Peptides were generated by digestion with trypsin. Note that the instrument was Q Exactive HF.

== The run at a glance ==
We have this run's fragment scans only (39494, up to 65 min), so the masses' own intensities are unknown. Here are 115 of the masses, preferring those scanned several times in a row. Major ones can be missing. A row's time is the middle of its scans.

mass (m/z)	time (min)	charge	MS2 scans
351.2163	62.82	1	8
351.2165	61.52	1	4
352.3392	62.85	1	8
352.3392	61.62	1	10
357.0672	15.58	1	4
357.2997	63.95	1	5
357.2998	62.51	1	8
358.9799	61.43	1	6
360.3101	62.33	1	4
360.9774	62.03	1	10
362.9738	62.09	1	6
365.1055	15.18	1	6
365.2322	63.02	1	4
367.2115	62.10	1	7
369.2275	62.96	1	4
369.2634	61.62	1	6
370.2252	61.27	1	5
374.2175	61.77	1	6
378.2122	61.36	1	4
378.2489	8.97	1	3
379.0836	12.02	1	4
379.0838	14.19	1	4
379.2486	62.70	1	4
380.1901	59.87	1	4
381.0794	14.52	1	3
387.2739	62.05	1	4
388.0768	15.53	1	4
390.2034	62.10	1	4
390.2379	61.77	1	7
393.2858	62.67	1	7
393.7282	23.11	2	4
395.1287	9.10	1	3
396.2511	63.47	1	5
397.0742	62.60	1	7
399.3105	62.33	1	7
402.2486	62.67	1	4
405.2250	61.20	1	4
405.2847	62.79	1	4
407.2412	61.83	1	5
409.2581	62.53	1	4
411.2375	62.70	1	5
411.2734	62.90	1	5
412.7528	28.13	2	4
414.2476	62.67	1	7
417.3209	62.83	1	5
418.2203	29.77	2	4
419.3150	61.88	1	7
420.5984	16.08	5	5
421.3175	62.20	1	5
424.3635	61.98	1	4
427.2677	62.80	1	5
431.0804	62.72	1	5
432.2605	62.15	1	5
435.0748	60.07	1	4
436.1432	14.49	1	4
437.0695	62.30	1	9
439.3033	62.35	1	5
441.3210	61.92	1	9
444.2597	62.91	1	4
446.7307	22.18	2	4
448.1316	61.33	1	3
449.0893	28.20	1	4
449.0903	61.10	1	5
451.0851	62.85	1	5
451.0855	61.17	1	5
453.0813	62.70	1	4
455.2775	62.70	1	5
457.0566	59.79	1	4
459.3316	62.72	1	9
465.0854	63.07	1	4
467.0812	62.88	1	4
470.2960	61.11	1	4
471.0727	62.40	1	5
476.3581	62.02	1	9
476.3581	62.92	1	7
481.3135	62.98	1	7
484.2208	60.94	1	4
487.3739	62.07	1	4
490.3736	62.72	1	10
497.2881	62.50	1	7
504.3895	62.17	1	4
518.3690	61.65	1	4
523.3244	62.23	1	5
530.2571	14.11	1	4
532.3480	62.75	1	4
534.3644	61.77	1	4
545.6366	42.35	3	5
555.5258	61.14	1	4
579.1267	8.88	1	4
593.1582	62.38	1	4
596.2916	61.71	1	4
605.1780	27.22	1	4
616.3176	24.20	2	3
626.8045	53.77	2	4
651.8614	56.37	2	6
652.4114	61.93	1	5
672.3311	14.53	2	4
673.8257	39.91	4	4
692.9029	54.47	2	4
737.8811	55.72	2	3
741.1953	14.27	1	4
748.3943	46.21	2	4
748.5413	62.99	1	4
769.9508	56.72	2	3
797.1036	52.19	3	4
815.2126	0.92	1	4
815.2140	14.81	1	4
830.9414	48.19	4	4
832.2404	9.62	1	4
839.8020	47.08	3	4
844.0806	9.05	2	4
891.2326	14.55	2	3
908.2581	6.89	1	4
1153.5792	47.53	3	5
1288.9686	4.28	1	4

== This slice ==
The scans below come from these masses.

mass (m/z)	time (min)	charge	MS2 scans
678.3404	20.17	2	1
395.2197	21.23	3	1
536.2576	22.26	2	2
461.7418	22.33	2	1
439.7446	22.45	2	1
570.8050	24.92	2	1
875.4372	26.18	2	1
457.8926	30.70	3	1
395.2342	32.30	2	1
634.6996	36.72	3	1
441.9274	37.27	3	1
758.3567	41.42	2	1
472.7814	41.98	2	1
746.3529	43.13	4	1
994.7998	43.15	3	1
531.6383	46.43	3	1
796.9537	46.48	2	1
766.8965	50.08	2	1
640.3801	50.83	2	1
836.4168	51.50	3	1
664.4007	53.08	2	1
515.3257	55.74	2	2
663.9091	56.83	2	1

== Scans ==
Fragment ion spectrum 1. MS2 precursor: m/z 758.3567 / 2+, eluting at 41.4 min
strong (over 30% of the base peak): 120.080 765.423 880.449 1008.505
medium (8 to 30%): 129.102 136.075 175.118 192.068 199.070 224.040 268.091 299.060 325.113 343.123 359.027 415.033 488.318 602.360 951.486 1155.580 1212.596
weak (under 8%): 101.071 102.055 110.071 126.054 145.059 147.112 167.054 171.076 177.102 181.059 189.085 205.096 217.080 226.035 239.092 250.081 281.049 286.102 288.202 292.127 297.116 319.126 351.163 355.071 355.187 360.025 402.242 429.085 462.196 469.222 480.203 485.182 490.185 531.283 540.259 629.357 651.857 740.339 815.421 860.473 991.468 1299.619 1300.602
Annotation:
y1	175.118
y2	288.202
y4	488.318
y5	602.360
y6	765.423
y7	880.449
y8	951.486
y9	1008.505
y10	1155.580
y11	1212.596
y12	1299.619
b2	217.080
b2-H2O	199.070
b3-H2O	286.102
b4-H2O	343.123
a1	102.055
a2	189.085
int SG	145.059
int GF-CO	177.102
int GF	205.096
int SGF	292.127
immonium F	120.080
immonium Y	136.075
Best candidate: ESSGFGADYNSLIR
Confidence: 99%

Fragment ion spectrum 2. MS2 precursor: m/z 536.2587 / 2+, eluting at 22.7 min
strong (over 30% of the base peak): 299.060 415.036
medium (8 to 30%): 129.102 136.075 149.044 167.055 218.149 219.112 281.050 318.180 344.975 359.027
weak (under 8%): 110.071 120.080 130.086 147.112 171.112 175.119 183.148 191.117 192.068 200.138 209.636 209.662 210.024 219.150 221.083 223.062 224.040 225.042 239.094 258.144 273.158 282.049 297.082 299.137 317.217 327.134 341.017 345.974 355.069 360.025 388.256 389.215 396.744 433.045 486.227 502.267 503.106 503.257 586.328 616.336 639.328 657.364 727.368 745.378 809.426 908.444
Annotation:
y1	147.112
y3	389.215
y4	503.257
y5	616.336
y6	745.378
y7	908.444
b2	327.134
y1-H2O	129.102
y1-NH3	130.086
y2-NH3	258.144
y4-NH3	486.227
y6-H2O	727.368
a2	299.137
immonium Y	136.075
Best candidate: YYEINNQK
Confidence: 90%

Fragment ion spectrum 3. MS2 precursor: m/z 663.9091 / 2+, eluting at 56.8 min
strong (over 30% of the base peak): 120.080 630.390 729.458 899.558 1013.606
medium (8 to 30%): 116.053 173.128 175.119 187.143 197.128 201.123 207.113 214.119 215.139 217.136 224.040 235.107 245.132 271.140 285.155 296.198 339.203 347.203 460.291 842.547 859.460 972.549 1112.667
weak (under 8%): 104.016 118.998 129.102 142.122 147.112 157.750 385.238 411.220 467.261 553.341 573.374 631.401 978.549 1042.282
Annotation:
y1	175.119
y3	347.203
y4	460.291
y5	573.374
y6	630.390
y7	729.458
y8	842.547
y9	899.558
y10	1013.606
y11	1112.667
b2	215.139
b2-H2O	197.128
b3-H2O	296.198
b4-NH3	411.220
b5-H2O	467.261
a2	187.143
int TV-CO	173.128
int TV	201.123
int VN	214.119
int VNG	271.140
int NGI	285.155
Best candidate: LTVNGIVGLLATR
Confidence: 99%

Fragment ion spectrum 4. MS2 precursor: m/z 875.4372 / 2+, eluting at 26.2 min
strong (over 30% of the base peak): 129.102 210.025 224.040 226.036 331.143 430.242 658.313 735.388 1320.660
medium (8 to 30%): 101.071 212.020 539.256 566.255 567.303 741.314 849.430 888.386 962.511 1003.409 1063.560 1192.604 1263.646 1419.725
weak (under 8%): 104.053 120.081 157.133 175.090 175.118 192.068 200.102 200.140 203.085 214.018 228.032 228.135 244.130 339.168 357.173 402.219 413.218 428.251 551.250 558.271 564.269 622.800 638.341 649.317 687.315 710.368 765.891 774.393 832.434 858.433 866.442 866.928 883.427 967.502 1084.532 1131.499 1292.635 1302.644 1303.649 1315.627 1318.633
Annotation:
y1	175.118
y4	430.242
y5	567.303
y6	638.341
y7	735.388
y8	849.430
y9	962.511
y10	1063.560
y11	1192.604
y12	1263.646
y14	1419.725
y14++	710.368
y15++	774.393
b2	203.085
b3	331.143
b6	558.271
b7	687.315
b13	1320.660
y4-NH3	413.218
y13-NH3	1303.649
y15-NH3++	765.891
b9-H2O	883.427
b13-H2O	1302.644
a2	175.090
a13	1292.635
parent-H2O++	866.442
parent-NH3++	866.928
int AQ	200.102
int QV-CO	200.140
int QV	228.135
int VGAE	357.173
immonium Q	101.071
immonium M	104.053
Best candidate: MAQVGAETLNPAHPSAR
Confidence: 99%

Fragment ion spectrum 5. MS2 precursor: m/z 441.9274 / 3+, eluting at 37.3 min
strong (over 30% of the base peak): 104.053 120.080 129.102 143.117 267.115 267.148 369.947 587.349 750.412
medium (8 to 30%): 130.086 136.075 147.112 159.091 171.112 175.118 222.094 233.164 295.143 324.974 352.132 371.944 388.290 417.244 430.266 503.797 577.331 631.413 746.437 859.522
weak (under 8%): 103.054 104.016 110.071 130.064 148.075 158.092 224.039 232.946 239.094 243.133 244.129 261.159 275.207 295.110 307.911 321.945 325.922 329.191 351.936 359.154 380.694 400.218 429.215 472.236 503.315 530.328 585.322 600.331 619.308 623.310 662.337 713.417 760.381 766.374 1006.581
Annotation:
y1	147.112
y2	275.207
y3	388.290
y4	503.315
y5	631.413
y6	746.437
y7	859.522
y7++	430.266
y8	1006.581
y8++	503.797
y9++	577.331
b2	171.112
y1-H2O	129.102
y1-NH3	130.086
a2	143.117
int DKD	359.154
int IDKD	472.236
immonium F	120.080
Best candidate: GLFFIDKDLKK
Confidence: 99%
Further peaks fit a co-eluting peptide: MYGILER/2 at m/z 441.23, with y1 175.118, b2 295.110, b3 352.132, y3 417.244, y4 530.328, y5 587.349, y6 750.412

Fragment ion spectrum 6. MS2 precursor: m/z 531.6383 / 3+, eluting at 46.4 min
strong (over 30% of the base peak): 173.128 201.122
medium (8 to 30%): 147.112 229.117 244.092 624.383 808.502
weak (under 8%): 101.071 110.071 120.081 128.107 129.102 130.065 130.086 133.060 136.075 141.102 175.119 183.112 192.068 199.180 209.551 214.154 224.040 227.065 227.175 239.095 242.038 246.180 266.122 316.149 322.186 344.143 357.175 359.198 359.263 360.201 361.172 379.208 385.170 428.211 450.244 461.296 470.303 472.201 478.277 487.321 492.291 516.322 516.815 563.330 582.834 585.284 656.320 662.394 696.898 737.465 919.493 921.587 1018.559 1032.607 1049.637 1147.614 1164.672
Annotation:
y1	147.112
y2	246.180
y3	359.263
y4	487.321
y5	624.383
y6	737.465
y7	808.502
y8	921.587
y8++	461.296
y9	1049.637
y10	1164.672
y10++	582.834
y12++	696.898
b2	201.122
b3	316.149
y1-H2O	129.102
y1-NH3	130.086
y9-NH3	1032.607
y9-NH3++	516.815
b2-H2O	183.112
a2	173.128
int LD	229.117
int DQ	244.092
int HQ	266.122
int ALH	322.186
int DID	344.143
int IDQ	357.175
int LHQ	379.208
int DQIA	428.211
int ALHQ	450.244
int DIDQ	472.201
int HQLV	478.277
int LHQL	492.291
immonium Q	101.071
immonium H	110.071
Best candidate: SLDIDQIALHQLVK
Confidence: 99%

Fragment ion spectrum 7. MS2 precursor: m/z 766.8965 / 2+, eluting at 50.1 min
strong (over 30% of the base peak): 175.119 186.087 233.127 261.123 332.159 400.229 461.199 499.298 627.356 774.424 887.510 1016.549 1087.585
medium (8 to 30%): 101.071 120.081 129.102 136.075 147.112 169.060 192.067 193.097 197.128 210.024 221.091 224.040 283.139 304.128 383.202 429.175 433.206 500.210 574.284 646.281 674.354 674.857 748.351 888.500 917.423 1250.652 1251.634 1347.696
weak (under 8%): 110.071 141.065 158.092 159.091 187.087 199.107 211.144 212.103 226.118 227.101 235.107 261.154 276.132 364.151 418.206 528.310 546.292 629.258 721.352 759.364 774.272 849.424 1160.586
Annotation:
y1	175.119
y4	400.229
y5	499.298
y6	627.356
y7	774.424
y8	887.510
y9	1016.549
y10	1087.585
y11	1250.652
y12	1347.696
y12++	674.354
b2	186.087
b3	283.139
b6	646.281
b7	759.364
y4-NH3	383.202
b2-NH3	169.060
b4-NH3	429.175
b5-NH3	500.210
b6-NH3	629.258
a2	158.092
int VP	197.128
int NP	212.103
int PGA	226.118
int PY-CO	233.127
int YA	235.107
int PY	261.123
int FQ	276.132
int PYA	332.159
int YAE	364.151
int PYAE	461.199
int PYAEL	574.284
int PYAELF	721.352
immonium Q	101.071
immonium F	120.081
immonium Y	136.075
y12++ iso1	674.857
Best candidate: ANPYAELFQVPGAR
Confidence: 99%

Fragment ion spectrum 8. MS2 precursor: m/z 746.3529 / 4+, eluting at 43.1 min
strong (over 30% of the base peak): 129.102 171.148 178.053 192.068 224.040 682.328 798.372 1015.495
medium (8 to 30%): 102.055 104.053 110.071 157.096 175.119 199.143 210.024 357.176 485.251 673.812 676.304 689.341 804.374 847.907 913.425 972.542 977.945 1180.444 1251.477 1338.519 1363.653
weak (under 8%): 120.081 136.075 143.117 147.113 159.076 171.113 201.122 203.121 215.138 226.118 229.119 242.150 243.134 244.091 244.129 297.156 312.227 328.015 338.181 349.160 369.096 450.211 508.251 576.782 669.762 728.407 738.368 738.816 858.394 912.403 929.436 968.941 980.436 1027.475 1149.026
Annotation:
y1	175.119
y4	450.211
y6	676.304
y9	1015.495
y9++	508.251
y10++	576.782
y12	1363.653
y12++	682.328
y14++	798.372
y15++	847.907
y16++	913.425
y17++	977.945
y18++	1027.475
y21++	1149.026
b2	199.143
b3	312.227
b8	858.394
b9	929.436
y12-NH3++	673.812
y17-H2O++	968.941
b9-NH3	912.403
a2	171.148
int AV-CO	143.117
int AV	171.113
int VT	201.122
int IE-CO	215.138
int VE	229.119
int IE	243.134
int EN	244.091
int PNH	349.160
int IEN	357.176
immonium E	102.055
immonium M	104.053
immonium H	110.071
Best candidate: VVIENMGDAVEMVTMPNHPNKPEMGSR
Confidence: 99%

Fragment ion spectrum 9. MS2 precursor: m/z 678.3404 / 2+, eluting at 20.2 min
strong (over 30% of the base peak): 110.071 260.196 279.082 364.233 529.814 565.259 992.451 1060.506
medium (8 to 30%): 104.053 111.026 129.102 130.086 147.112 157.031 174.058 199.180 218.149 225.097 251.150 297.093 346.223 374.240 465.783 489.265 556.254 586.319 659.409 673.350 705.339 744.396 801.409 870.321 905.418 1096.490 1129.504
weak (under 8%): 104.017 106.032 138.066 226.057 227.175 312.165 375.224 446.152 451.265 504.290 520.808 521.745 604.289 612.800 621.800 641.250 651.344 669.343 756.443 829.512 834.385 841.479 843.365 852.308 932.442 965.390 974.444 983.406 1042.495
Annotation:
y1	147.112
y2	260.196
y3	375.224
y4	489.265
y5	604.289
y6	705.339
y7	834.385
y8	905.418
y9	992.451
y10	1129.504
y10++	565.259
y11++	621.800
b2	227.175
b3	364.233
b4	451.265
b6	651.344
b10	1096.490
y1-H2O	129.102
y1-NH3	130.086
y9-H2O	974.444
y10-H2O++	556.254
y11-H2O++	612.800
b3-H2O	346.223
b5-H2O	504.290
a2	199.180
parent-H2O++	669.343
int HS	225.097
int LH	251.150
int TDND	446.152
immonium H	110.071
Best candidate: ILHSAETDNDLK
Confidence: 99%

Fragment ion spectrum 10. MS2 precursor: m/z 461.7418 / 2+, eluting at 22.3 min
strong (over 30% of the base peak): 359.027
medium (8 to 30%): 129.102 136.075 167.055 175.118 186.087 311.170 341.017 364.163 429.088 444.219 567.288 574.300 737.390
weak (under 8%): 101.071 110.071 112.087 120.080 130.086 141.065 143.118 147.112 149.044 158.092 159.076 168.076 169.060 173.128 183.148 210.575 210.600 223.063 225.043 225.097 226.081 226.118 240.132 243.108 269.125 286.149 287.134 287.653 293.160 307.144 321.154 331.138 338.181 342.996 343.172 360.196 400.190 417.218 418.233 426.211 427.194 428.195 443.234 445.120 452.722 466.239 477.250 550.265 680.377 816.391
Annotation:
y1	175.118
y2	338.181
y3	466.239
y4	567.288
y5	680.377
y6	737.390
b2	186.087
b3	243.108
y2-NH3	321.154
y4-NH3	550.265
y6-H2O++	360.196
y7-H2O++	417.218
b2-H2O	168.076
b2-NH3	169.060
b3-H2O	225.097
b3-NH3	226.081
a2	158.092
immonium Q	101.071
immonium R-NH3	112.087
immonium Y	136.075
Best candidate: ANGLTQYR
Confidence: 99%

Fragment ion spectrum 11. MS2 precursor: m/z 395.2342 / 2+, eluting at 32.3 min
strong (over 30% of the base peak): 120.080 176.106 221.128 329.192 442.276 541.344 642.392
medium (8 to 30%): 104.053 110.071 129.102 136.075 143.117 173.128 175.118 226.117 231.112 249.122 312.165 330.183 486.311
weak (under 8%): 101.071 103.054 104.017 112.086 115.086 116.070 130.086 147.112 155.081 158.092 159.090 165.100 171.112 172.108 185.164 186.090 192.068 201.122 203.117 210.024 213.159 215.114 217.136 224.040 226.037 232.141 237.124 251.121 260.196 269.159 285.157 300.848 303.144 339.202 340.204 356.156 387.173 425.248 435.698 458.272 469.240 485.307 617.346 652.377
Annotation:
y1	175.118
y2	232.141
y3	329.192
y4	442.276
y5	541.344
y6	642.392
b2	249.122
y1-NH3	158.092
y2-NH3	215.114
y3-NH3	312.165
y4-NH3	425.248
b2-H2O	231.112
b3-H2O	330.183
a2	221.128
int PG	155.081
int TV-CO	173.128
int VI-CO	185.164
int TV	201.122
int VI	213.159
immonium R-NH3	112.086
immonium F	120.080
Best candidate: FTVIPGR
Confidence: 99%

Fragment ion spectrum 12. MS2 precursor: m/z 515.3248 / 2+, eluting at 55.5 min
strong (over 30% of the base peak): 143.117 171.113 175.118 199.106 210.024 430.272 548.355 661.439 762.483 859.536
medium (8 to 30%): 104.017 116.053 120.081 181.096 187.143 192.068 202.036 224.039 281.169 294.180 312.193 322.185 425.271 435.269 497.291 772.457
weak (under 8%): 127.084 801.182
Annotation:
y1	175.118
y2	322.185
y3	435.269
y4	548.355
y5	661.439
y6	762.483
y7	859.536
y7++	430.272
b2	171.113
a2	143.117
int PT-H2O	181.096
int PT	199.106
int IPT-H2O	294.180
int IPT	312.193
int IPTL	425.271
immonium F	120.081
Best candidate: GIPTLLLFR
Confidence: 99%

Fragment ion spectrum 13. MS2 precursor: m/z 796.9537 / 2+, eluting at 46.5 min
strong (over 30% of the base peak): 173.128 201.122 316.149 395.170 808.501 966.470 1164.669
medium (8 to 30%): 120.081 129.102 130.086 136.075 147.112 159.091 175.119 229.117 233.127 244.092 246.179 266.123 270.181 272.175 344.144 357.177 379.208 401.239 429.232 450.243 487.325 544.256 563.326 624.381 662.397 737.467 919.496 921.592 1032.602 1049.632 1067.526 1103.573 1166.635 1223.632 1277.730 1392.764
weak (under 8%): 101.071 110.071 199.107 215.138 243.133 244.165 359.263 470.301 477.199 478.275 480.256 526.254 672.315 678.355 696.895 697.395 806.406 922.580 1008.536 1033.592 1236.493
The same neutral mass as scan 6, in a different charge state and at about the same time. Recurring here: that scan's y4, y5, y6, y7, y8, y9, y10 and y12++.
Annotation:
y1	147.112
y2	246.179
y3	359.263
y4	487.325
y5	624.381
y6	737.467
y7	808.501
y8	921.592
y9	1049.632
y10	1164.669
y12	1392.764
y12++	696.895
b2	201.122
b3	316.149
b4	429.232
b5	544.256
b6	672.315
y1-H2O	129.102
y1-NH3	130.086
y4-NH3	470.301
y9-NH3	1032.602
b5-H2O	526.254
a2	173.128
a4	401.239
int LD	229.117
int DQ	244.092
int HQ	266.123
int DID	344.144
int IDQ	357.177
int LHQ	379.208
int ALHQ	450.243
int HQLV	478.275
immonium Q	101.071
immonium H	110.071
y12++ iso1	697.395
Best candidate: SLDIDQIALHQLVK
Confidence: 99%

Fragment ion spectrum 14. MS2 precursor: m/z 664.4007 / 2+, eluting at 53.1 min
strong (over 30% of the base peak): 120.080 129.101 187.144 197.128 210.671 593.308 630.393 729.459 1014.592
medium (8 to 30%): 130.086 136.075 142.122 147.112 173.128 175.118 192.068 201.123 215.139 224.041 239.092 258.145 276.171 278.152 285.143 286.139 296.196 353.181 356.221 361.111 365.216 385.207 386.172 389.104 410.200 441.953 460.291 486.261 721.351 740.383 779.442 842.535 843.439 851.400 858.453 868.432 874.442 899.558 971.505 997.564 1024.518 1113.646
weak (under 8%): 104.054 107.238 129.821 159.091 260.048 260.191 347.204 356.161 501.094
Against scan 3, this peptide measures about 0.98 Da heavier. Recurring here: scan 3's b2, y1, y3, y4, y6, y7, y8 and y9. Moved by the same mass: that scan's y10 to 1014.592, y11 to 1113.646.
Annotation:
y1	175.118
y2	276.171
y3	347.204
y4	460.291
y6	630.393
y7	729.459
y8	842.535
y9	899.558
y10	1014.592
y11	1113.646
b2	215.139
b5	486.261
y10-NH3	997.564
b2-H2O	197.128
b3-H2O	296.196
a2	187.144
int N(deam)GI	286.139
int VN(deam)GI	385.207
Best candidate: LTVN(deam)GIVGLLATR
Confidence: 99%

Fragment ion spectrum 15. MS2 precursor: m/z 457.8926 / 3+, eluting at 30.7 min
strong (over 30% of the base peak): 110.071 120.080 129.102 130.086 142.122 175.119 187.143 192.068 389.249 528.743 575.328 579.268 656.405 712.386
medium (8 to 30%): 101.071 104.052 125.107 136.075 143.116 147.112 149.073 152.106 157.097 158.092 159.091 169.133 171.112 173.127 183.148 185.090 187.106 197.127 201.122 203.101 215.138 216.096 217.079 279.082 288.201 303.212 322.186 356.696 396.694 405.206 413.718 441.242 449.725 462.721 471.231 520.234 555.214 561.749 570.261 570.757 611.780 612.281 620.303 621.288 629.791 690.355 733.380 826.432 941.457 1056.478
Annotation:
y1	175.119
y2	288.201
y3	389.249
y4	575.328
y5	712.386
y5++	356.696
y6	826.432
y6++	413.718
y7	941.457
y7++	471.231
y8	1056.478
y8++	528.743
y9++	579.268
y10++	629.791
b2	215.138
y1-NH3	158.092
y6-NH3++	405.206
y7-NH3++	462.721
y8-NH3++	520.234
y9-H2O++	570.261
y9-NH3++	570.757
b2-H2O	197.127
a2	187.143
int TT-H2O	185.090
int TT	203.101
int TD	217.079
immonium H	110.071
immonium W	159.091
Best candidate: LTTDDNHWTLR
Confidence: 99%

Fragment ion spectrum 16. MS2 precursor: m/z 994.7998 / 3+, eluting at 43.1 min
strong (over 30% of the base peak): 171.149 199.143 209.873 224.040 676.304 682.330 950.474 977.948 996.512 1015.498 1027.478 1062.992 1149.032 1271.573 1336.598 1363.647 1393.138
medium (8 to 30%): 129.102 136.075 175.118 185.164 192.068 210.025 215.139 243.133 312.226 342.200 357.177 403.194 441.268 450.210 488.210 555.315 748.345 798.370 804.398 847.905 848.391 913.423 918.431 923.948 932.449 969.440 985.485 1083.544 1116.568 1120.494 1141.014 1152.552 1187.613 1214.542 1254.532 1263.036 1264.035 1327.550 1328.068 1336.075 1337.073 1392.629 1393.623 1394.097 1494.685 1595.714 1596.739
Same neutral mass as scan 8, in a different charge state and at about the same time. Shared peaks include scan 8's y12, y12++, y14++, y15++, y16++, y17++, y18++ and y21++.
Annotation:
y1	175.118
y4	450.210
y6	676.304
y7	804.398
y8	918.431
y9	1015.498
y10	1152.552
y12	1363.647
y12++	682.330
y13	1494.685
y14	1595.714
y14++	798.370
y15++	847.905
y16++	913.423
y17++	977.948
y18++	1027.478
y19++	1062.992
y21++	1149.032
y22++	1214.542
y23++	1271.573
y24++	1336.075
y25++	1392.629
b2	199.143
b3	312.226
b4	441.268
b5	555.315
y17-NH3++	969.440
y23-NH3++	1263.036
a2	171.149
int IE-CO	215.139
int IE	243.133
int VIE	342.200
int IEN	357.177
y25++ iso1	1393.138
Best candidate: VVIENMGDAVEMVTMPNHPNKPEMGSR
Confidence: 99%

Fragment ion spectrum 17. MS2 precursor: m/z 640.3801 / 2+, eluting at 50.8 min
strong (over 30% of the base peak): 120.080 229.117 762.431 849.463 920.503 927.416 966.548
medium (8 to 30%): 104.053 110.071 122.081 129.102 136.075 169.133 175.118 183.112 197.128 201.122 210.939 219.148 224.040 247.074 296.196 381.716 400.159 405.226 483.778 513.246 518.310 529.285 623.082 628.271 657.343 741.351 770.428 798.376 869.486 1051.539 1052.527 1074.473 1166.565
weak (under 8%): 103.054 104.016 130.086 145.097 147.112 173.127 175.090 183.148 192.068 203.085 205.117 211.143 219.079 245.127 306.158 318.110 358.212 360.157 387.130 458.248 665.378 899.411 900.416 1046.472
Annotation:
y1	175.118
y3	458.248
y4	529.285
y5	657.343
y6	770.428
y8	966.548
y8++	483.778
b2	201.122
b2-H2O	183.112
b3-H2O	296.196
a2	173.127
Best candidate: VTLPVLQAPWR
Confidence: 99%
Further peaks fit a co-eluting peptide: IDMASPFIVMR/2 at m/z 640.33, with b2 229.117, y2 306.158, b3 360.157, y3 405.226, y4 518.310, y5 665.378, y6 762.431, y7 849.463, y8 920.503, y9 1051.539, y10 1166.565

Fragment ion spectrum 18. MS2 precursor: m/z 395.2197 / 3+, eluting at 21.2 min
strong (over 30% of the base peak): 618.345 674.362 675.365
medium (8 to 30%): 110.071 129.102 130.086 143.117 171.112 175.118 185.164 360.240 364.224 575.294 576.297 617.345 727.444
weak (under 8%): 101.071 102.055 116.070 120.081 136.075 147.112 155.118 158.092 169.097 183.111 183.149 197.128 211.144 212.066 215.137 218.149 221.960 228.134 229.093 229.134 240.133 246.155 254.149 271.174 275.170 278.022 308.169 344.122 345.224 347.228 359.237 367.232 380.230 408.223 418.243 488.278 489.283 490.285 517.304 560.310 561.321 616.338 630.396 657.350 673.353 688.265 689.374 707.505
Annotation:
y1	175.118
y3	418.243
y4	517.304
y5	630.396
y6	727.444
y6++	364.224
b2	228.134
y1-NH3	158.092
Best candidate: INNDPLVKDR
Confidence: 60%
Also possible: INNDPIVKDR (30%)

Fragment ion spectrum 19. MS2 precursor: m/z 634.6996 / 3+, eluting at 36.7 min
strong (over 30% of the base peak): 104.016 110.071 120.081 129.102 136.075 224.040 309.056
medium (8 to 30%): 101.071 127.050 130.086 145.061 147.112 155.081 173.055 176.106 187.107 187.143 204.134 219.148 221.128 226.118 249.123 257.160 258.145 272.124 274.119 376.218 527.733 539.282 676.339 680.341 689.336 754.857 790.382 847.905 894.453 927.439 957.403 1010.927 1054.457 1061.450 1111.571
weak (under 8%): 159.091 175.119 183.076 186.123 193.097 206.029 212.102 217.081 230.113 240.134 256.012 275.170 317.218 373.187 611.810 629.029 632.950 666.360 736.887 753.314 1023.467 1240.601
Annotation:
y1	147.112
y2	204.134
y3	317.218
b2	186.123
b13++	680.341
b14++	736.887
y1-H2O	129.102
y1-NH3	130.086
y2-NH3	187.107
parent-NH3+++	629.029
immonium H	110.071
Best candidate: KGTAISLVEAHDHLLLGK
Confidence: 90%

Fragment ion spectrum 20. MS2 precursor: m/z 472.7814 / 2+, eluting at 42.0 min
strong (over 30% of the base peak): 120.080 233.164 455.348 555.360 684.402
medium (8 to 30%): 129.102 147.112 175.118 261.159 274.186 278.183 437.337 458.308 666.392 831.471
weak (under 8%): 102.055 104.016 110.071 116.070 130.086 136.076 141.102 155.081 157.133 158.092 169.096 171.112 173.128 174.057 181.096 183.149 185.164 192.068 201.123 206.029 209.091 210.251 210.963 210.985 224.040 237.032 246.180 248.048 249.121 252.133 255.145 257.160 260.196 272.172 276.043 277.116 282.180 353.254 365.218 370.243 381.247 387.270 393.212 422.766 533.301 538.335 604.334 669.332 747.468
Annotation:
y1	175.118
y2	274.186
y3	387.270
y4	458.308
y5	555.360
y5++	278.183
y6	684.402
y7	831.471
b2	261.159
y1-NH3	158.092
y2-NH3	257.160
y3-NH3	370.243
y5-NH3	538.335
y6-H2O	666.392
a2	233.164
int PA-CO	141.102
int PA	169.096
int FE-CO	249.121
int FE	277.116
int PAL	282.180
int PALV	381.247
immonium E	102.055
immonium F	120.080
Best candidate: LFEPALVR
Confidence: 70%
Also possible: IFEPALVR (30%)

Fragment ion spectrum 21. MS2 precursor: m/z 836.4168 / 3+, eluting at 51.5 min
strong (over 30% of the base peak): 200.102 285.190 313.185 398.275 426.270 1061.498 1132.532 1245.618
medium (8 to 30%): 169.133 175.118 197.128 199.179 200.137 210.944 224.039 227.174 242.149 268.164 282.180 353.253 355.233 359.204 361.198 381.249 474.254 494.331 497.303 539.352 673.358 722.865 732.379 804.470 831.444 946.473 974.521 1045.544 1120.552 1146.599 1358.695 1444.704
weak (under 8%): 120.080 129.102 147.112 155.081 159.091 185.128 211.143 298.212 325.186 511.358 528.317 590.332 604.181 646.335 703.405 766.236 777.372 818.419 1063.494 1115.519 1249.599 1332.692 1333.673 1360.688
Annotation: -
Best candidate: unidentified

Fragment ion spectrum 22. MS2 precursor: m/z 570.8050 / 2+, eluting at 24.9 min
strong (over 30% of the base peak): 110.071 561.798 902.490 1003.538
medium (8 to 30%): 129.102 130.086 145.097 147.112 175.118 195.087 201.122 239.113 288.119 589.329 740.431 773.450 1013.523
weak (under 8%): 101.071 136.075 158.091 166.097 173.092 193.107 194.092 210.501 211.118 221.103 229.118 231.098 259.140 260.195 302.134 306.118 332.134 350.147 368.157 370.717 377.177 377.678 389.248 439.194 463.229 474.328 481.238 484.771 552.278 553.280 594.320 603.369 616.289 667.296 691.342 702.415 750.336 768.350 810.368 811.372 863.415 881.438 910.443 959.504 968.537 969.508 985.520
Annotation:
y1	175.118
y3	389.248
y5	589.329
y6	702.415
y7	773.450
y8	902.490
y9	1003.538
b2	239.113
b3	368.157
b4	439.194
b5	552.278
y1-NH3	158.091
y2-NH3	259.140
y9-H2O	985.520
b2-H2O	221.103
b3-H2O	350.147
a2	211.118
parent-H2O++	561.798
int TE	231.098
int TEA	302.134
immonium H	110.071
Best candidate: HTEAIAELTR
Confidence: 99%
Further peaks fit a co-eluting peptide: TADIHETIIK/2 at m/z 570.82, with y1 147.112, b2 173.092, y2 260.195, b3 288.119, y4 474.328, y5 603.369, y6 740.431, b7 768.350, b8 881.438, y8 968.537

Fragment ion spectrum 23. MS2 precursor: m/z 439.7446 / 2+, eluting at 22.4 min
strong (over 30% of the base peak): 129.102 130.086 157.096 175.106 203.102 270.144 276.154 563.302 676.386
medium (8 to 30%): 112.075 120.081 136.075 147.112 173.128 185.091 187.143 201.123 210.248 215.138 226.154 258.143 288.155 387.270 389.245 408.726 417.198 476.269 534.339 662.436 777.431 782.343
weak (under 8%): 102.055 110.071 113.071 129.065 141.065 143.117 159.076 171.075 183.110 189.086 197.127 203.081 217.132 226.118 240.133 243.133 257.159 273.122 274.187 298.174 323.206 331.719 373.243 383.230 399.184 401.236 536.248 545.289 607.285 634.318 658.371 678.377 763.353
Annotation:
y1	147.112
y2	276.154
y4	476.269
y5	563.302
y6	676.386
y7	777.431
b2	203.102
y1-H2O	129.102
y1-NH3	130.086
y2-H2O	258.143
y5-H2O	545.289
y6-H2O	658.371
b2-H2O	185.091
b3-H2O	298.174
a2	175.106
int IS-CO	173.128
int IS-H2O	183.110
int TI-CO	187.143
int TI-H2O	197.127
int IS	201.123
int TI	215.138
int IE	243.133
int ISS-H2O	270.144
int ISS	288.155
int ISSI	401.236
int SSIE	417.198
immonium E	102.055
Best candidate: TTISSIEK
Confidence: 98%

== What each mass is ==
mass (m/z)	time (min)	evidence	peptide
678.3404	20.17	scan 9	ILHSAETDNDLK
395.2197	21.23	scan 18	INNDPLVKDR (I or L uncertain)
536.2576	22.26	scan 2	YYEINNQK
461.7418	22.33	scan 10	ANGLTQYR
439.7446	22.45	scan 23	TTISSIEK
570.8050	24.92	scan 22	HTEAIAELTR
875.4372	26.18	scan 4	MAQVGAETLNPAHPSAR
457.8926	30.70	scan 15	LTTDDNHWTLR
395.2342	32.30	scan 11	FTVIPGR
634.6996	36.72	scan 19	KGTAISLVEAHDHLLLGK
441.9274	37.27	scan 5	GLFFIDKDLKK
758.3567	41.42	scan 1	ESSGFGADYNSLIR
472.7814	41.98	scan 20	LFEPALVR (I or L uncertain)
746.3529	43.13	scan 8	VVIENMGDAVEMVTMPNHPNKPEMGSR
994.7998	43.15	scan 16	VVIENMGDAVEMVTMPNHPNKPEMGSR
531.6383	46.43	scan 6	SLDIDQIALHQLVK
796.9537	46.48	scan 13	SLDIDQIALHQLVK
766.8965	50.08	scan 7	ANPYAELFQVPGAR
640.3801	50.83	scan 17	VTLPVLQAPWR
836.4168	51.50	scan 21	unlabelled
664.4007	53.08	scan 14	LTVN(deam)GIVGLLATR
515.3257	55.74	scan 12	GIPTLLLFR
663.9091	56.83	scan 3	LTVNGIVGLLATR